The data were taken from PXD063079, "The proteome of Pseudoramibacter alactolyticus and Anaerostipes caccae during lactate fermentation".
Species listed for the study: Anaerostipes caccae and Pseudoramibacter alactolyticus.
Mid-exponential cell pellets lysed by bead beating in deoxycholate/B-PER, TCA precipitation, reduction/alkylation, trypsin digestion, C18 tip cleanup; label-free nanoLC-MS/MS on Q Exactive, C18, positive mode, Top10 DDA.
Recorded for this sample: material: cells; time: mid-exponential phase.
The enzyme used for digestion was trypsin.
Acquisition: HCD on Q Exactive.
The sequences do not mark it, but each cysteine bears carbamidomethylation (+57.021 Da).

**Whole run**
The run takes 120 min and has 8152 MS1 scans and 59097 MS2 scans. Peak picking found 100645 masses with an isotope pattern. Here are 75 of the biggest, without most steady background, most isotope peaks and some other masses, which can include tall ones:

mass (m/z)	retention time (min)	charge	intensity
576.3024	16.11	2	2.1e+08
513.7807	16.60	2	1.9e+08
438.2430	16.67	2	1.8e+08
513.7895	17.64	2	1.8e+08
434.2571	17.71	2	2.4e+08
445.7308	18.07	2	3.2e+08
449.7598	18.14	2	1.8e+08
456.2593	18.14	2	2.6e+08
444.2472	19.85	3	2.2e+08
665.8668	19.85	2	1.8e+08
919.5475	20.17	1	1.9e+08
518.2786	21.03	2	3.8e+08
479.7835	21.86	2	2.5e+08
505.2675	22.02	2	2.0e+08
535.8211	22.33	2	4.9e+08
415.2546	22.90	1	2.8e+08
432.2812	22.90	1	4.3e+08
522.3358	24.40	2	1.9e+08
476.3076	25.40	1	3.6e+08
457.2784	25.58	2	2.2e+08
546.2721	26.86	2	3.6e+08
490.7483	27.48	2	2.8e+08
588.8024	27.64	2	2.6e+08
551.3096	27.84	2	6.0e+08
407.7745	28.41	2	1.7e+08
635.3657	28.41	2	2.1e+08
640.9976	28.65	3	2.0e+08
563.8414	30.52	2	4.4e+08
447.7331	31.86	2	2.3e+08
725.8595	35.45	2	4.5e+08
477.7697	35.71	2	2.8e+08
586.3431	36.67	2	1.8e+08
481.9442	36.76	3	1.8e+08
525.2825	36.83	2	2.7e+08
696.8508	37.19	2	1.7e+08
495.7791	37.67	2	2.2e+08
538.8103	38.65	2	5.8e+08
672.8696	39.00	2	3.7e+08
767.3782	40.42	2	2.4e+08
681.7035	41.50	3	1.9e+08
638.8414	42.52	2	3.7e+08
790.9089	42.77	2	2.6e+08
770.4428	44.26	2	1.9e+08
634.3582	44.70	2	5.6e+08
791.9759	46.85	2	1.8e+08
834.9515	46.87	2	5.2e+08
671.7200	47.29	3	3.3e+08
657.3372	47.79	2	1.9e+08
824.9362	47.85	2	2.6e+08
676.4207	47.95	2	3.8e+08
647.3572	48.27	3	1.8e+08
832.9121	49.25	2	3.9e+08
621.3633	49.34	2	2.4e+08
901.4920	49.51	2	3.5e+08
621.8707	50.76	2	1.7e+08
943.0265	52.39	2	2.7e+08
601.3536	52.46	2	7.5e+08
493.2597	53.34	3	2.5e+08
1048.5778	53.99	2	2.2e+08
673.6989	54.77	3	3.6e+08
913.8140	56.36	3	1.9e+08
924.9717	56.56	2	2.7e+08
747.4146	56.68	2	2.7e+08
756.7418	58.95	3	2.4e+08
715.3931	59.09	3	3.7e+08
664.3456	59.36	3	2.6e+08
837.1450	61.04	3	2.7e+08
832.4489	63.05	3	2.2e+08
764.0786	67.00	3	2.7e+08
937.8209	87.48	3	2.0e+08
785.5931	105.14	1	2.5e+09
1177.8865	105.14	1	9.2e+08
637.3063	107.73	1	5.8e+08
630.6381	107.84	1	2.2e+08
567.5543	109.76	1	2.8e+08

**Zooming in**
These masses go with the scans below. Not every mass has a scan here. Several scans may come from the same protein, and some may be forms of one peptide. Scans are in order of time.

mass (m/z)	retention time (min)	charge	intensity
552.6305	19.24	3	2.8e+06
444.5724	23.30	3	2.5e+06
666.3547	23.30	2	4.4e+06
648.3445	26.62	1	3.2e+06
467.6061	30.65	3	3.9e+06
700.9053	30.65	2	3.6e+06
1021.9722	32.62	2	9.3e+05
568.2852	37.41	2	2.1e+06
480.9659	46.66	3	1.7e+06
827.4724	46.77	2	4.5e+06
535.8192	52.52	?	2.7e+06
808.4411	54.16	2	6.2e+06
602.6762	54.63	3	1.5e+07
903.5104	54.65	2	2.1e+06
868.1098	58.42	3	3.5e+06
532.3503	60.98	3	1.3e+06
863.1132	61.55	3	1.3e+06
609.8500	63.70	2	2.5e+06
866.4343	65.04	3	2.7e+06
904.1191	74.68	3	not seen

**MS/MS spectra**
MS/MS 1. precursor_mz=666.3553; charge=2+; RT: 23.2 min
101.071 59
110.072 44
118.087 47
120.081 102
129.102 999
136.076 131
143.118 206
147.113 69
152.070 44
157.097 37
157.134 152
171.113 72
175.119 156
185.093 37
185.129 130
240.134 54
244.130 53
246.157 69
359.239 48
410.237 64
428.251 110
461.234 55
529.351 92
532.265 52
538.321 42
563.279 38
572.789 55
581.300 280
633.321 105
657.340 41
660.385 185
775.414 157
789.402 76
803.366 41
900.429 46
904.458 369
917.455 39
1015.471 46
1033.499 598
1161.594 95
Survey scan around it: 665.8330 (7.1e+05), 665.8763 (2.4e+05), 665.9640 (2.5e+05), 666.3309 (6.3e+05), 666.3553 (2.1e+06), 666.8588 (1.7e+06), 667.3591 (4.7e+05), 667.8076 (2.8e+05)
Assigned peaks:
- y1 +R, 175.119
- y2 +A, 246.157
- y3 +I, 359.239
- y5 +AV, 529.351
- y6 +M, 660.385
- y7 +D, 775.414
- y8 +E, 904.458
- y9 +E, 1033.499
- y10 +K, 1161.594
- y10++, 581.300
- b2 +GL, 171.113
- b4 +KE, 428.251
- b7 +EDM, 803.366
- y10-NH3++, 572.789
- b4-H2O, 410.237
- a2, 143.118
- internal IA-CO, 157.134
- internal IA, 185.129
Peptide: GLKEEDMAVIAR (0.99)
Source protein: Serine hydroxymethyltransferase (glyA, B0MCR5, Anaerostipes caccae)

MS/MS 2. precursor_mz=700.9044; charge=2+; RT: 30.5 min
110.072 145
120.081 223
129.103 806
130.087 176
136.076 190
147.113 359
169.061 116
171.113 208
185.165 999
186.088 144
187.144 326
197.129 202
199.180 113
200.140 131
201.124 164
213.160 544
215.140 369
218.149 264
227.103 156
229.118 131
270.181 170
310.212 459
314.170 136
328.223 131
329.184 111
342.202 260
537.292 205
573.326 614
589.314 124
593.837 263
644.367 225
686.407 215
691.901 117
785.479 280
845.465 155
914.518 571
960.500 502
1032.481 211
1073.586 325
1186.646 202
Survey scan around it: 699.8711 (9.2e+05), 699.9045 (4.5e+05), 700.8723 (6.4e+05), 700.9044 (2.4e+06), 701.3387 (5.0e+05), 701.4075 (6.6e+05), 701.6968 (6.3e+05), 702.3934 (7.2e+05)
Assigned peaks:
- y1 +K, 147.113
- y2 +A, 218.149
- y5 +LEE, 589.314
- y7 +QK, 845.465
- y8 +D, 960.500
- y9 +L, 1073.586
- y9++, 537.292
- y10 +L, 1186.646
- y10++, 593.837
- y11++ +T, 644.367
- b2 +LT, 215.140
- b3 +L, 328.223
- y1-H2O, 129.103
- y1-NH3, 130.087
- y2-H2O, 200.140
- y2-NH3, 201.124
- y3-H2O, 329.184
- b2-H2O, 197.129
- b3-H2O, 310.212
- a2, 187.144
- p-H2O++, 691.901
- internal LD, 229.118
- internal LLD, 342.202
Peptide: LTLLDQKLEEAK (0.99)
Source protein: Serine hydroxymethyltransferase (glyA, B0MCR5, Anaerostipes caccae)

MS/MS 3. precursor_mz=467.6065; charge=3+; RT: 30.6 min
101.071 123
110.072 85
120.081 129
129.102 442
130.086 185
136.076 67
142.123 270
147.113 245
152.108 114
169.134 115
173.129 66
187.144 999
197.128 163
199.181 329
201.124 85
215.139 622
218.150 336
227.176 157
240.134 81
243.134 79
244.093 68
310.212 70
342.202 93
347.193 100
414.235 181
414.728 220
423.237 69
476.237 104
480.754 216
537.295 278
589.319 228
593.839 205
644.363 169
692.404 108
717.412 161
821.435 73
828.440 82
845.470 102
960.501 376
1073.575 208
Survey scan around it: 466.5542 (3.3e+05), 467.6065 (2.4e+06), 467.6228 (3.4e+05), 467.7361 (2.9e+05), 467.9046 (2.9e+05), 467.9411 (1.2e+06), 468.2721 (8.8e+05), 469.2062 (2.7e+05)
Same neutral mass as scan 2, at another charge and at about the same time. Shared peaks include that scan's y2, y5, y7, y8, y9, y9++, y10++ and y11++.
Assigned peaks:
- y1 +K, 147.113
- y2 +A, 218.150
- y3 +E, 347.193
- y4 +E, 476.237
- y5 +L, 589.319
- y6 +K, 717.412
- y7 +Q, 845.470
- y7++, 423.237
- y8 +D, 960.501
- y8++, 480.754
- y9 +L, 1073.575
- y9++, 537.295
- y10++ +L, 593.839
- y11++ +T, 644.363
- b2 +LT, 215.139
- y1-H2O, 129.102
- y1-NH3, 130.086
- y2-NH3, 201.124
- y7-NH3, 828.440
- y7-H2O++, 414.235
- y7-NH3++, 414.728
- b2-H2O, 197.128
- b3-H2O, 310.212
- a2, 187.144
- internal LL-CO, 199.181
- internal LL, 227.176
- internal LE, 243.134
- internal DQ, 244.093
- internal LLD, 342.202
- imm(Q), 101.071
Peptide: LTLLDQKLEEAK (0.99)
Source protein: Serine hydroxymethyltransferase (glyA, B0MCR5, Anaerostipes caccae)

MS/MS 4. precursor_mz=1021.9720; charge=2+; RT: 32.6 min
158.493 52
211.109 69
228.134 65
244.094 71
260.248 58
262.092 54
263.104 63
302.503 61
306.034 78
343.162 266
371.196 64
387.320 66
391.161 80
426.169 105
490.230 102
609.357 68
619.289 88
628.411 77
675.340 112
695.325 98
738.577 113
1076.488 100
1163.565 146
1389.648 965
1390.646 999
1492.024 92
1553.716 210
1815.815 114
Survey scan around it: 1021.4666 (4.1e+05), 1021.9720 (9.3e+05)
Assigned peaks:
- y6, 675.340
- y13, 1389.648
- y13++, 695.325
- b2 +VQ, 228.134
- b3 +D, 343.162
- b4 +F, 490.230
- b2-NH3, 211.109
- internal QD, 244.094
- internal DF, 263.104
- internal QDF, 391.161
- internal DFY, 426.169
- y13 isotope, 1390.646
Peptide: VQDFYPESGCALSGEQVR with an M+1 precursor (0.90)
Source protein: Uncharacterized protein (ANACAC_02883, B0MHC1, Anaerostipes caccae)

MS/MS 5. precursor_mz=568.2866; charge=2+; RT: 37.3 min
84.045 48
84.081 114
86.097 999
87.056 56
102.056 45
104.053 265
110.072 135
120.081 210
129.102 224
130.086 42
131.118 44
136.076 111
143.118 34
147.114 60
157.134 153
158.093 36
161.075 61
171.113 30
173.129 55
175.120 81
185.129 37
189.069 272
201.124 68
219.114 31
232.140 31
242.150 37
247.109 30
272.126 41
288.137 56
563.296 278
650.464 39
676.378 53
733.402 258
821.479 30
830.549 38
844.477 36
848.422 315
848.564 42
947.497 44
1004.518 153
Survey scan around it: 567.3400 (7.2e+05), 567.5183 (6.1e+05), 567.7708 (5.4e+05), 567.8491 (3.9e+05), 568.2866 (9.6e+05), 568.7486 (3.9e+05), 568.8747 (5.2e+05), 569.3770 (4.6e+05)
Assigned peaks:
- y1 +R, 175.120
- y2 +G, 232.140
- y5 +SML, 563.296
- y6 +I, 676.378
- y7 +G, 733.402
- y8 +D, 848.422
- y9 +V, 947.497
- y10 +G, 1004.518
- b2 +MG, 189.069
- b3 +V, 288.137
- y1-NH3, 158.093
- a2, 161.075
- internal GI-CO, 143.118
- internal GI, 171.113
- internal IS-CO, 173.129
- internal IS, 201.124
- internal GVD, 272.126
- imm(L/I), 86.097
- imm(M), 104.053
Peptide: MGVDGISMLGR (0.99)
Source protein: DNA gyrase subunit A (gyrA, B0MGR7, Anaerostipes caccae)

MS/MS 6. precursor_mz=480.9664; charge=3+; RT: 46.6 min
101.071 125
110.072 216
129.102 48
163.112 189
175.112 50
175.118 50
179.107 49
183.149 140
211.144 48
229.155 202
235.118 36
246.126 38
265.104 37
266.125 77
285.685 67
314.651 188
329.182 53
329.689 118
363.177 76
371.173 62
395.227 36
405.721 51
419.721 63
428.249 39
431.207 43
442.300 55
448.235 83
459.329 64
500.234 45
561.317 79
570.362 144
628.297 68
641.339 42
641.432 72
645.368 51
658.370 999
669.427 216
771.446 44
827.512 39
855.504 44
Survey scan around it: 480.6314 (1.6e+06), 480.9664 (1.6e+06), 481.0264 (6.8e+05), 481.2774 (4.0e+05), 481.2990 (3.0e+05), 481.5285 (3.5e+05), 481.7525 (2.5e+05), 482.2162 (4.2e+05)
Assigned peaks:
- y1 +R, 175.118
- y3 +CL, 448.235
- y4 +L, 561.317
- y5 +P, 658.370
- y5++, 329.689
- y6 +L, 771.446
- b4, 442.300
- b5 +Q, 570.362
- b5++, 285.685
- b6 +V, 669.427
- y3-NH3, 431.207
- y5-NH3, 641.339
- a6, 641.432
- internal LP-CO, 183.149
- internal LP, 211.144
- internal SIQ, 329.182
- internal PLC, 371.173
- internal SIQV, 428.249
- imm(Q), 101.071
Peptide: KISIQVLPLCLR with an M+1 precursor (0.99)
Source protein: Uncharacterized protein (ANACAC_02883, B0MHC1, Anaerostipes caccae)

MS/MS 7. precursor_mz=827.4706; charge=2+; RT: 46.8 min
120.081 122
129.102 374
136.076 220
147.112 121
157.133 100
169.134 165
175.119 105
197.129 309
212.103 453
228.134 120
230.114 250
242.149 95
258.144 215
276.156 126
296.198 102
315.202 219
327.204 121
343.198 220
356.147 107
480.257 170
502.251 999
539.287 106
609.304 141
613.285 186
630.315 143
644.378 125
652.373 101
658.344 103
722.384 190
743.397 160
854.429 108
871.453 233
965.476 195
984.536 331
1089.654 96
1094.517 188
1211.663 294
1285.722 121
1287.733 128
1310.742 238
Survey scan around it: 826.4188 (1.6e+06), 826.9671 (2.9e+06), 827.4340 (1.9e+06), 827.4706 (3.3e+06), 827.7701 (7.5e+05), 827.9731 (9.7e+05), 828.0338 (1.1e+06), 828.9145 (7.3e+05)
Assigned peaks:
- y1 +K, 147.112
- y2 +E, 276.156
- y4 +PE, 502.251
- y5 +Q, 630.315
- y6 +L, 743.397
- y7 +Q, 871.453
- y8 +I, 984.536
- y10 +NL, 1211.663
- y11 +V, 1310.742
- b3 +GTA, 230.114
- b4 +I, 343.198
- y1-H2O, 129.102
- y2-H2O, 258.144
- y5-NH3, 613.285
- y7-NH3, 854.429
- b3-H2O, 212.103
- b6-NH3, 539.287
- b7-NH3, 652.373
- a4, 315.202
- internal NL, 228.134
- internal IQ, 242.149
- internal IVN, 327.204
- internal PEE, 356.147
Peptide: GTAIVNLIQLQPEEK with an M+1 precursor (0.99)
Source protein: DNA gyrase subunit A (gyrA, B0MGR7, Anaerostipes caccae)

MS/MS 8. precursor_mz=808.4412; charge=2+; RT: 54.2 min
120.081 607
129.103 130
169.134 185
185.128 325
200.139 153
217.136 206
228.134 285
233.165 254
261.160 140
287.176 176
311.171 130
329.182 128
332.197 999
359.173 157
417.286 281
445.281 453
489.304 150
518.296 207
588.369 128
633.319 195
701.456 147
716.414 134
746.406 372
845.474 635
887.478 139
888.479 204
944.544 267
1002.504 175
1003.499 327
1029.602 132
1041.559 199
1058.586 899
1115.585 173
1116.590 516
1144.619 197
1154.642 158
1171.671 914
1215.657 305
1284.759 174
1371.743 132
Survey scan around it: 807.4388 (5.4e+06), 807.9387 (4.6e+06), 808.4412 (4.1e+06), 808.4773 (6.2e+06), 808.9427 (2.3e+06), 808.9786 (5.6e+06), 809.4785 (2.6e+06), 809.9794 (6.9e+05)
Assigned peaks:
- y5, 489.304
- y6 +V, 588.369
- y7 +I, 701.456
- y10 +DNV, 1029.602
- y11 +D, 1144.619
- y13 +NL, 1371.743
- b3 +LMN, 359.173
- y1-H2O, 129.103
- y2-H2O, 200.139
- a2, 217.136
Peptide: LMNLDDNVIVASLAK (0.90)
Source protein: DNA gyrase subunit A (gyrA, B0MGR7, Anaerostipes caccae)
Probably mixed in: LAFIINVVLDENKK [z=2] - b2 185.128, b3 332.197, b4 445.281, y4 518.296, y5 633.319, y6 746.406, y7 845.474, y8 944.544, y9 1058.586, y10 1171.671, y11 1284.759

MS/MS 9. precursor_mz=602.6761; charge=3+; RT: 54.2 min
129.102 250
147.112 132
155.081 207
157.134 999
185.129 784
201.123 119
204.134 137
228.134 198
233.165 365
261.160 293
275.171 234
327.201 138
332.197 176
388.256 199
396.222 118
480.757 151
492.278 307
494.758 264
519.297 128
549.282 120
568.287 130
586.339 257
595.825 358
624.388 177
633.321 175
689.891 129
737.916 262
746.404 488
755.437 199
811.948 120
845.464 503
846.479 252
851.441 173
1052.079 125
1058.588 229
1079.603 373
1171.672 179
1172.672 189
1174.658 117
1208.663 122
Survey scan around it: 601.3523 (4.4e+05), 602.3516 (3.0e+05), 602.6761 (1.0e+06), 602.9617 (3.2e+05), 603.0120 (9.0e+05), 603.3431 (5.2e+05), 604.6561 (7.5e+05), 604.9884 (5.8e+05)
Assigned peaks:
- y1 +K, 147.112
- y2 +G, 204.134
- y3 +A, 275.171
- y4 +I, 388.256
- y6 +HV, 624.388
- y11, 1079.603
- y15++, 737.916
- y15+++, 492.278
- b2 +AI, 185.129
- b3 +F, 332.197
- y1-H2O, 129.102
- y12-NH3++, 595.825
- a2, 157.134
- internal PG, 155.081
- internal IF-CO, 233.165
- internal IF, 261.160
- internal PGIQ, 396.222
Peptide: AIFPGIQGGPLMHVIAGK (0.99)
Source protein: Serine hydroxymethyltransferase (glyA, B0MCR5, Anaerostipes caccae)

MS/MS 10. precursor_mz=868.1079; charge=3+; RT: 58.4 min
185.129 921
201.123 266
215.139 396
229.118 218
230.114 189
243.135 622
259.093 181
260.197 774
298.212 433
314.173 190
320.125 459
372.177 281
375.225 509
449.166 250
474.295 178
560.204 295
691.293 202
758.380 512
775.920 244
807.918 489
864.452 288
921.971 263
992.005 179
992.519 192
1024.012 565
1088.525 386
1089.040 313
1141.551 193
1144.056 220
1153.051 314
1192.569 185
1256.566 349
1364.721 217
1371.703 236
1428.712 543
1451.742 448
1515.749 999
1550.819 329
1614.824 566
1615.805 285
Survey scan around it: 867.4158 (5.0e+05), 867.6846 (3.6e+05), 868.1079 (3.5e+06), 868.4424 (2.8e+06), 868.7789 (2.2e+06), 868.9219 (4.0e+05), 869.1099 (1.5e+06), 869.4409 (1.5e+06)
Assigned peaks:
- y2 +LK, 260.197
- y3 +D, 375.225
- y4 +V, 474.295
- y12, 1371.703
- y13 +G, 1428.712
- y14 +S, 1515.749
- y14++, 758.380
- y15 +V, 1614.824
- y15++, 807.918
- y16++ +I, 864.452
- y17++ +D, 921.971
- y19++ +GF, 1024.012
- y20++ +E, 1088.525
- y21++ +E, 1153.051
- b2 +AL, 185.129
- b3 +I, 298.212
- y13-CH4SO, 1364.721
- y14-CH4SO, 1451.742
- y15-CH4SO, 1550.819
- y21-H2O++, 1144.056
- internal DI-CO, 201.123
- internal IE-CO, 215.139
- internal DI, 229.118
- internal IE, 243.135
- internal EE, 259.093
- internal GFD, 320.125
- internal IEE, 372.177
- internal EGFD, 449.166
Peptide: ALIEEGFDIVSGGTDNHLM(ox)LVDLK (0.99)
Source protein: Serine hydroxymethyltransferase (glyA, B0MCR5, Anaerostipes caccae)

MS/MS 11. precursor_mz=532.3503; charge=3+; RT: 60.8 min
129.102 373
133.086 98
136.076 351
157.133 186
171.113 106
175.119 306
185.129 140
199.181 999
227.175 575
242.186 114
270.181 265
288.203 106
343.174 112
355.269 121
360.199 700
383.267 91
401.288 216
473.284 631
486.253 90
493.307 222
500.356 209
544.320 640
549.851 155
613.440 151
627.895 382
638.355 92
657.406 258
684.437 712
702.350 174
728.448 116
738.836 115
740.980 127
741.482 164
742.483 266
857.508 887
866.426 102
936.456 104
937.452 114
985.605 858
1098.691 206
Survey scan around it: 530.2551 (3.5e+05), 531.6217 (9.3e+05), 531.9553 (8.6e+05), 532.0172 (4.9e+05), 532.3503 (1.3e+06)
Assigned peaks:
- y1 +R, 175.119
- y2 +I, 288.203
- y3 +L, 401.288
- y4 +V, 500.356
- y5 +L, 613.440
- y6 +E, 742.483
- y7 +D, 857.508
- y8 +K, 985.605
- y8++, 493.307
- y9 +I, 1098.691
- y9++, 549.851
- y11++ +GV, 627.895
- y12++ +L, 684.437
- y13++ +L, 740.980
- b2 +LL, 227.175
- a2, 199.181
- internal LG, 171.113
- internal IK, 242.186
- internal LGV, 270.181
- internal LLGV, 383.267
- y13++ isotope, 741.482
Peptide: LLLGVIKDELVLIR with an M+1 precursor (0.99)
Source protein: DNA gyrase subunit A (gyrA, B0MGR7, Anaerostipes caccae)

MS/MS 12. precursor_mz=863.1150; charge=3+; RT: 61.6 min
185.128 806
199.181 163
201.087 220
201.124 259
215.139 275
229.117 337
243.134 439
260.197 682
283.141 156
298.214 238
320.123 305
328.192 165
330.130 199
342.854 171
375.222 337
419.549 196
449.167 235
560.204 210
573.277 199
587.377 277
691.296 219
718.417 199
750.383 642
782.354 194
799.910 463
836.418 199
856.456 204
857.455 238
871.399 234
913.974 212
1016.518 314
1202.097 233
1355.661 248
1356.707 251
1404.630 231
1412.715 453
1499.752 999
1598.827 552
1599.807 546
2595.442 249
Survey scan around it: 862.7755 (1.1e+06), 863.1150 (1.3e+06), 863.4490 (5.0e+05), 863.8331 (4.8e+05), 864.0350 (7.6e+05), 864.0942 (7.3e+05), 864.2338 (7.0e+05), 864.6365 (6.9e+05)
Assigned peaks:
- y2 +LK, 260.197
- y3 +D, 375.222
- y5 +LV, 587.377
- y6 +M, 718.417
- y13, 1412.715
- y14 +S, 1499.752
- y14++, 750.383
- y15 +V, 1598.827
- y15++, 799.910
- y16++ +I, 856.456
- y17++ +D, 913.974
- b2 +AL, 185.128
- b3 +I, 298.214
- internal DI-CO, 201.124
- internal IE-CO, 215.139
- internal DI, 229.117
- internal IE, 243.134
- internal GFD, 320.123
- internal EGFD, 449.167
Peptide: ALIEEGFDIVSGGTDNHLMLVDLK with an M+1 precursor (0.90)
Source protein: Serine hydroxymethyltransferase (glyA, B0MCR5, Anaerostipes caccae)

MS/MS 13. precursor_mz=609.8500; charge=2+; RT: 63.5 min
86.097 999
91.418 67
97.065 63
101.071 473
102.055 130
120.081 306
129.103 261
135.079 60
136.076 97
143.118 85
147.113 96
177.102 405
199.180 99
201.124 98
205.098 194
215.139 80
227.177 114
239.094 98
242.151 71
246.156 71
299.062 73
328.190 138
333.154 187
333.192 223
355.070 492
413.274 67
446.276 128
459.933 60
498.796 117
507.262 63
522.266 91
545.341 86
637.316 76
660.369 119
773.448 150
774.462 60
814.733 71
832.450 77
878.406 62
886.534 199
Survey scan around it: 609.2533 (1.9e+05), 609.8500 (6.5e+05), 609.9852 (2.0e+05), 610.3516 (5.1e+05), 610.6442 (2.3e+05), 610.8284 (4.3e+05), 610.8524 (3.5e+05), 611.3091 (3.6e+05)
Assigned peaks:
- y1 +K, 147.113
- y2 +W, 333.192
- y3 +L, 446.276
- y4 +V, 545.341
- y5 +D, 660.369
- y6 +L, 773.448
- y7 +I, 886.534
- b2 +GF, 205.098
- b3 +Q, 333.154
- y1-H2O, 129.103
- y8-H2O++, 498.796
- a2, 177.102
- internal IL-CO, 199.180
- internal IL, 227.177
- internal QI, 242.151
- imm(L/I), 86.097
- imm(Q), 101.071
- imm(F), 120.081
Peptide: GFQILDVLWK (0.99)
Source protein: Uncharacterized protein (ANACAC_02883, B0MHC1, Anaerostipes caccae)

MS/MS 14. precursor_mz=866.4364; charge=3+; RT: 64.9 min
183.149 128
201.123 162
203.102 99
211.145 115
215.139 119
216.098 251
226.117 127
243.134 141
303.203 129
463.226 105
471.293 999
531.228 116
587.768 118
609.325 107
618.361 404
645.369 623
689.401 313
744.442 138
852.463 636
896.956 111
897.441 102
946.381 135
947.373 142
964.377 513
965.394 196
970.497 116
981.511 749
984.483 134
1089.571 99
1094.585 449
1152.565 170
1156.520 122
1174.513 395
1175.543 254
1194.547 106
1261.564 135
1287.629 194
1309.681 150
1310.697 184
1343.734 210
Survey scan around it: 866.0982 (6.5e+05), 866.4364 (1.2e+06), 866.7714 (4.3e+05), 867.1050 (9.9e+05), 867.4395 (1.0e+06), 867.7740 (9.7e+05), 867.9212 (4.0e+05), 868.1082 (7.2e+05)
Assigned peaks:
- y3 +GVK, 303.203
- y5 +PA, 471.293
- y6 +F, 618.361
- y7 +A, 689.401
- y8 +Y, 852.463
- y9 +E, 981.511
- y10 +I, 1094.585
- y12 +SQ, 1309.681
- b2 +VT, 201.123
- b4 +FD, 463.226
- b8, 964.377
- b10 +PL, 1174.513
- b11 +I, 1287.629
- b8-H2O, 946.381
- b8-NH3, 947.373
- b10-H2O, 1156.520
- internal PL-CO, 183.149
- internal PL, 211.145
- internal IE-CO, 215.139
- internal SQ, 216.098
- internal PAG, 226.117
- internal IE, 243.134
Peptide: VTFDQDEEPLISQIEYAFPAGVK with an M+1 precursor (0.99)
Source protein: Uncharacterized protein (ANACAC_02883, B0MHC1, Anaerostipes caccae)

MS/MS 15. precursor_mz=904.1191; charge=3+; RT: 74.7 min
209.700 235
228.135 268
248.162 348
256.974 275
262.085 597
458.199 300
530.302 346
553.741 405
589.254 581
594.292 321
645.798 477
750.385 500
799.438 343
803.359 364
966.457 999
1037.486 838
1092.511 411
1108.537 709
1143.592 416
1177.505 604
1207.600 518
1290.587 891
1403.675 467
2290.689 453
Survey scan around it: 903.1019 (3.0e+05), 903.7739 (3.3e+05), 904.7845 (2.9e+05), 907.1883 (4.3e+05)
Assigned peaks: none made
Peptide: unidentified

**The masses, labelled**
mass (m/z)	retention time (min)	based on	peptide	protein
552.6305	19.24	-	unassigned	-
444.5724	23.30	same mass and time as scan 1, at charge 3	GLKEEDMAVIAR	glyA
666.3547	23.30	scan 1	GLKEEDMAVIAR	glyA
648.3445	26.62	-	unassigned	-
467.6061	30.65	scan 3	LTLLDQKLEEAK	glyA
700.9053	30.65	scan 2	LTLLDQKLEEAK	glyA
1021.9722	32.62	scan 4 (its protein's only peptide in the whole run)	VQDFYPESGCALSGEQVR with an M+1 precursor	Uncharacterized protein (B0MHC1) (rests on one peptide)
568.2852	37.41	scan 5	MGVDGISMLGR	gyrA
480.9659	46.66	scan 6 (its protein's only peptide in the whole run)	KISIQVLPLCLR with an M+1 precursor	Uncharacterized protein (B0MHC1) (rests on one peptide)
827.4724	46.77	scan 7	GTAIVNLIQLQPEEK with an M+1 precursor	gyrA
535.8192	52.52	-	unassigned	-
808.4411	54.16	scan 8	LMNLDDNVIVASLAK	gyrA
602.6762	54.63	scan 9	AIFPGIQGGPLMHVIAGK	glyA
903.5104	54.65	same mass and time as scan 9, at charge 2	AIFPGIQGGPLMHVIAGK	glyA
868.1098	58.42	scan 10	ALIEEGFDIVSGGTDNHLM(ox)LVDLK	glyA
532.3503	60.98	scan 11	LLLGVIKDELVLIR with an M+1 precursor	gyrA
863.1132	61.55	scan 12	ALIEEGFDIVSGGTDNHLMLVDLK with an M+1 precursor	glyA
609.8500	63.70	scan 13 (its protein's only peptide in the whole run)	GFQILDVLWK	Uncharacterized protein (B0MHC1) (rests on one peptide)
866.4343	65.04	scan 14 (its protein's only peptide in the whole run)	VTFDQDEEPLISQIEYAFPAGVK with an M+1 precursor	Uncharacterized protein (B0MHC1) (rests on one peptide)
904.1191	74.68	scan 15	unassigned	-

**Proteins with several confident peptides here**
- Scans 1, 2, 3, 9, 10 and 12: 4 peptides of Serine hydroxymethyltransferase (glyA, B0MCR5, Anaerostipes caccae). These scans cover residues 253-270, 299-322, 371-382 and 386-397 of its 411 residues.
- Scans 4, 6, 13 and 14: 4 peptides of Uncharacterized protein (ANACAC_02883, B0MHC1, Anaerostipes caccae). These scans cover residues 36-58, 179-196, 249-260 and 344-353 of its 430 residues.
- Scans 5, 7, 8 and 11: 4 peptides of DNA gyrase subunit A (gyrA, B0MGR7, Anaerostipes caccae). These scans cover residues 469-482, 588-602, 779-789 and 796-810 of its 828 residues.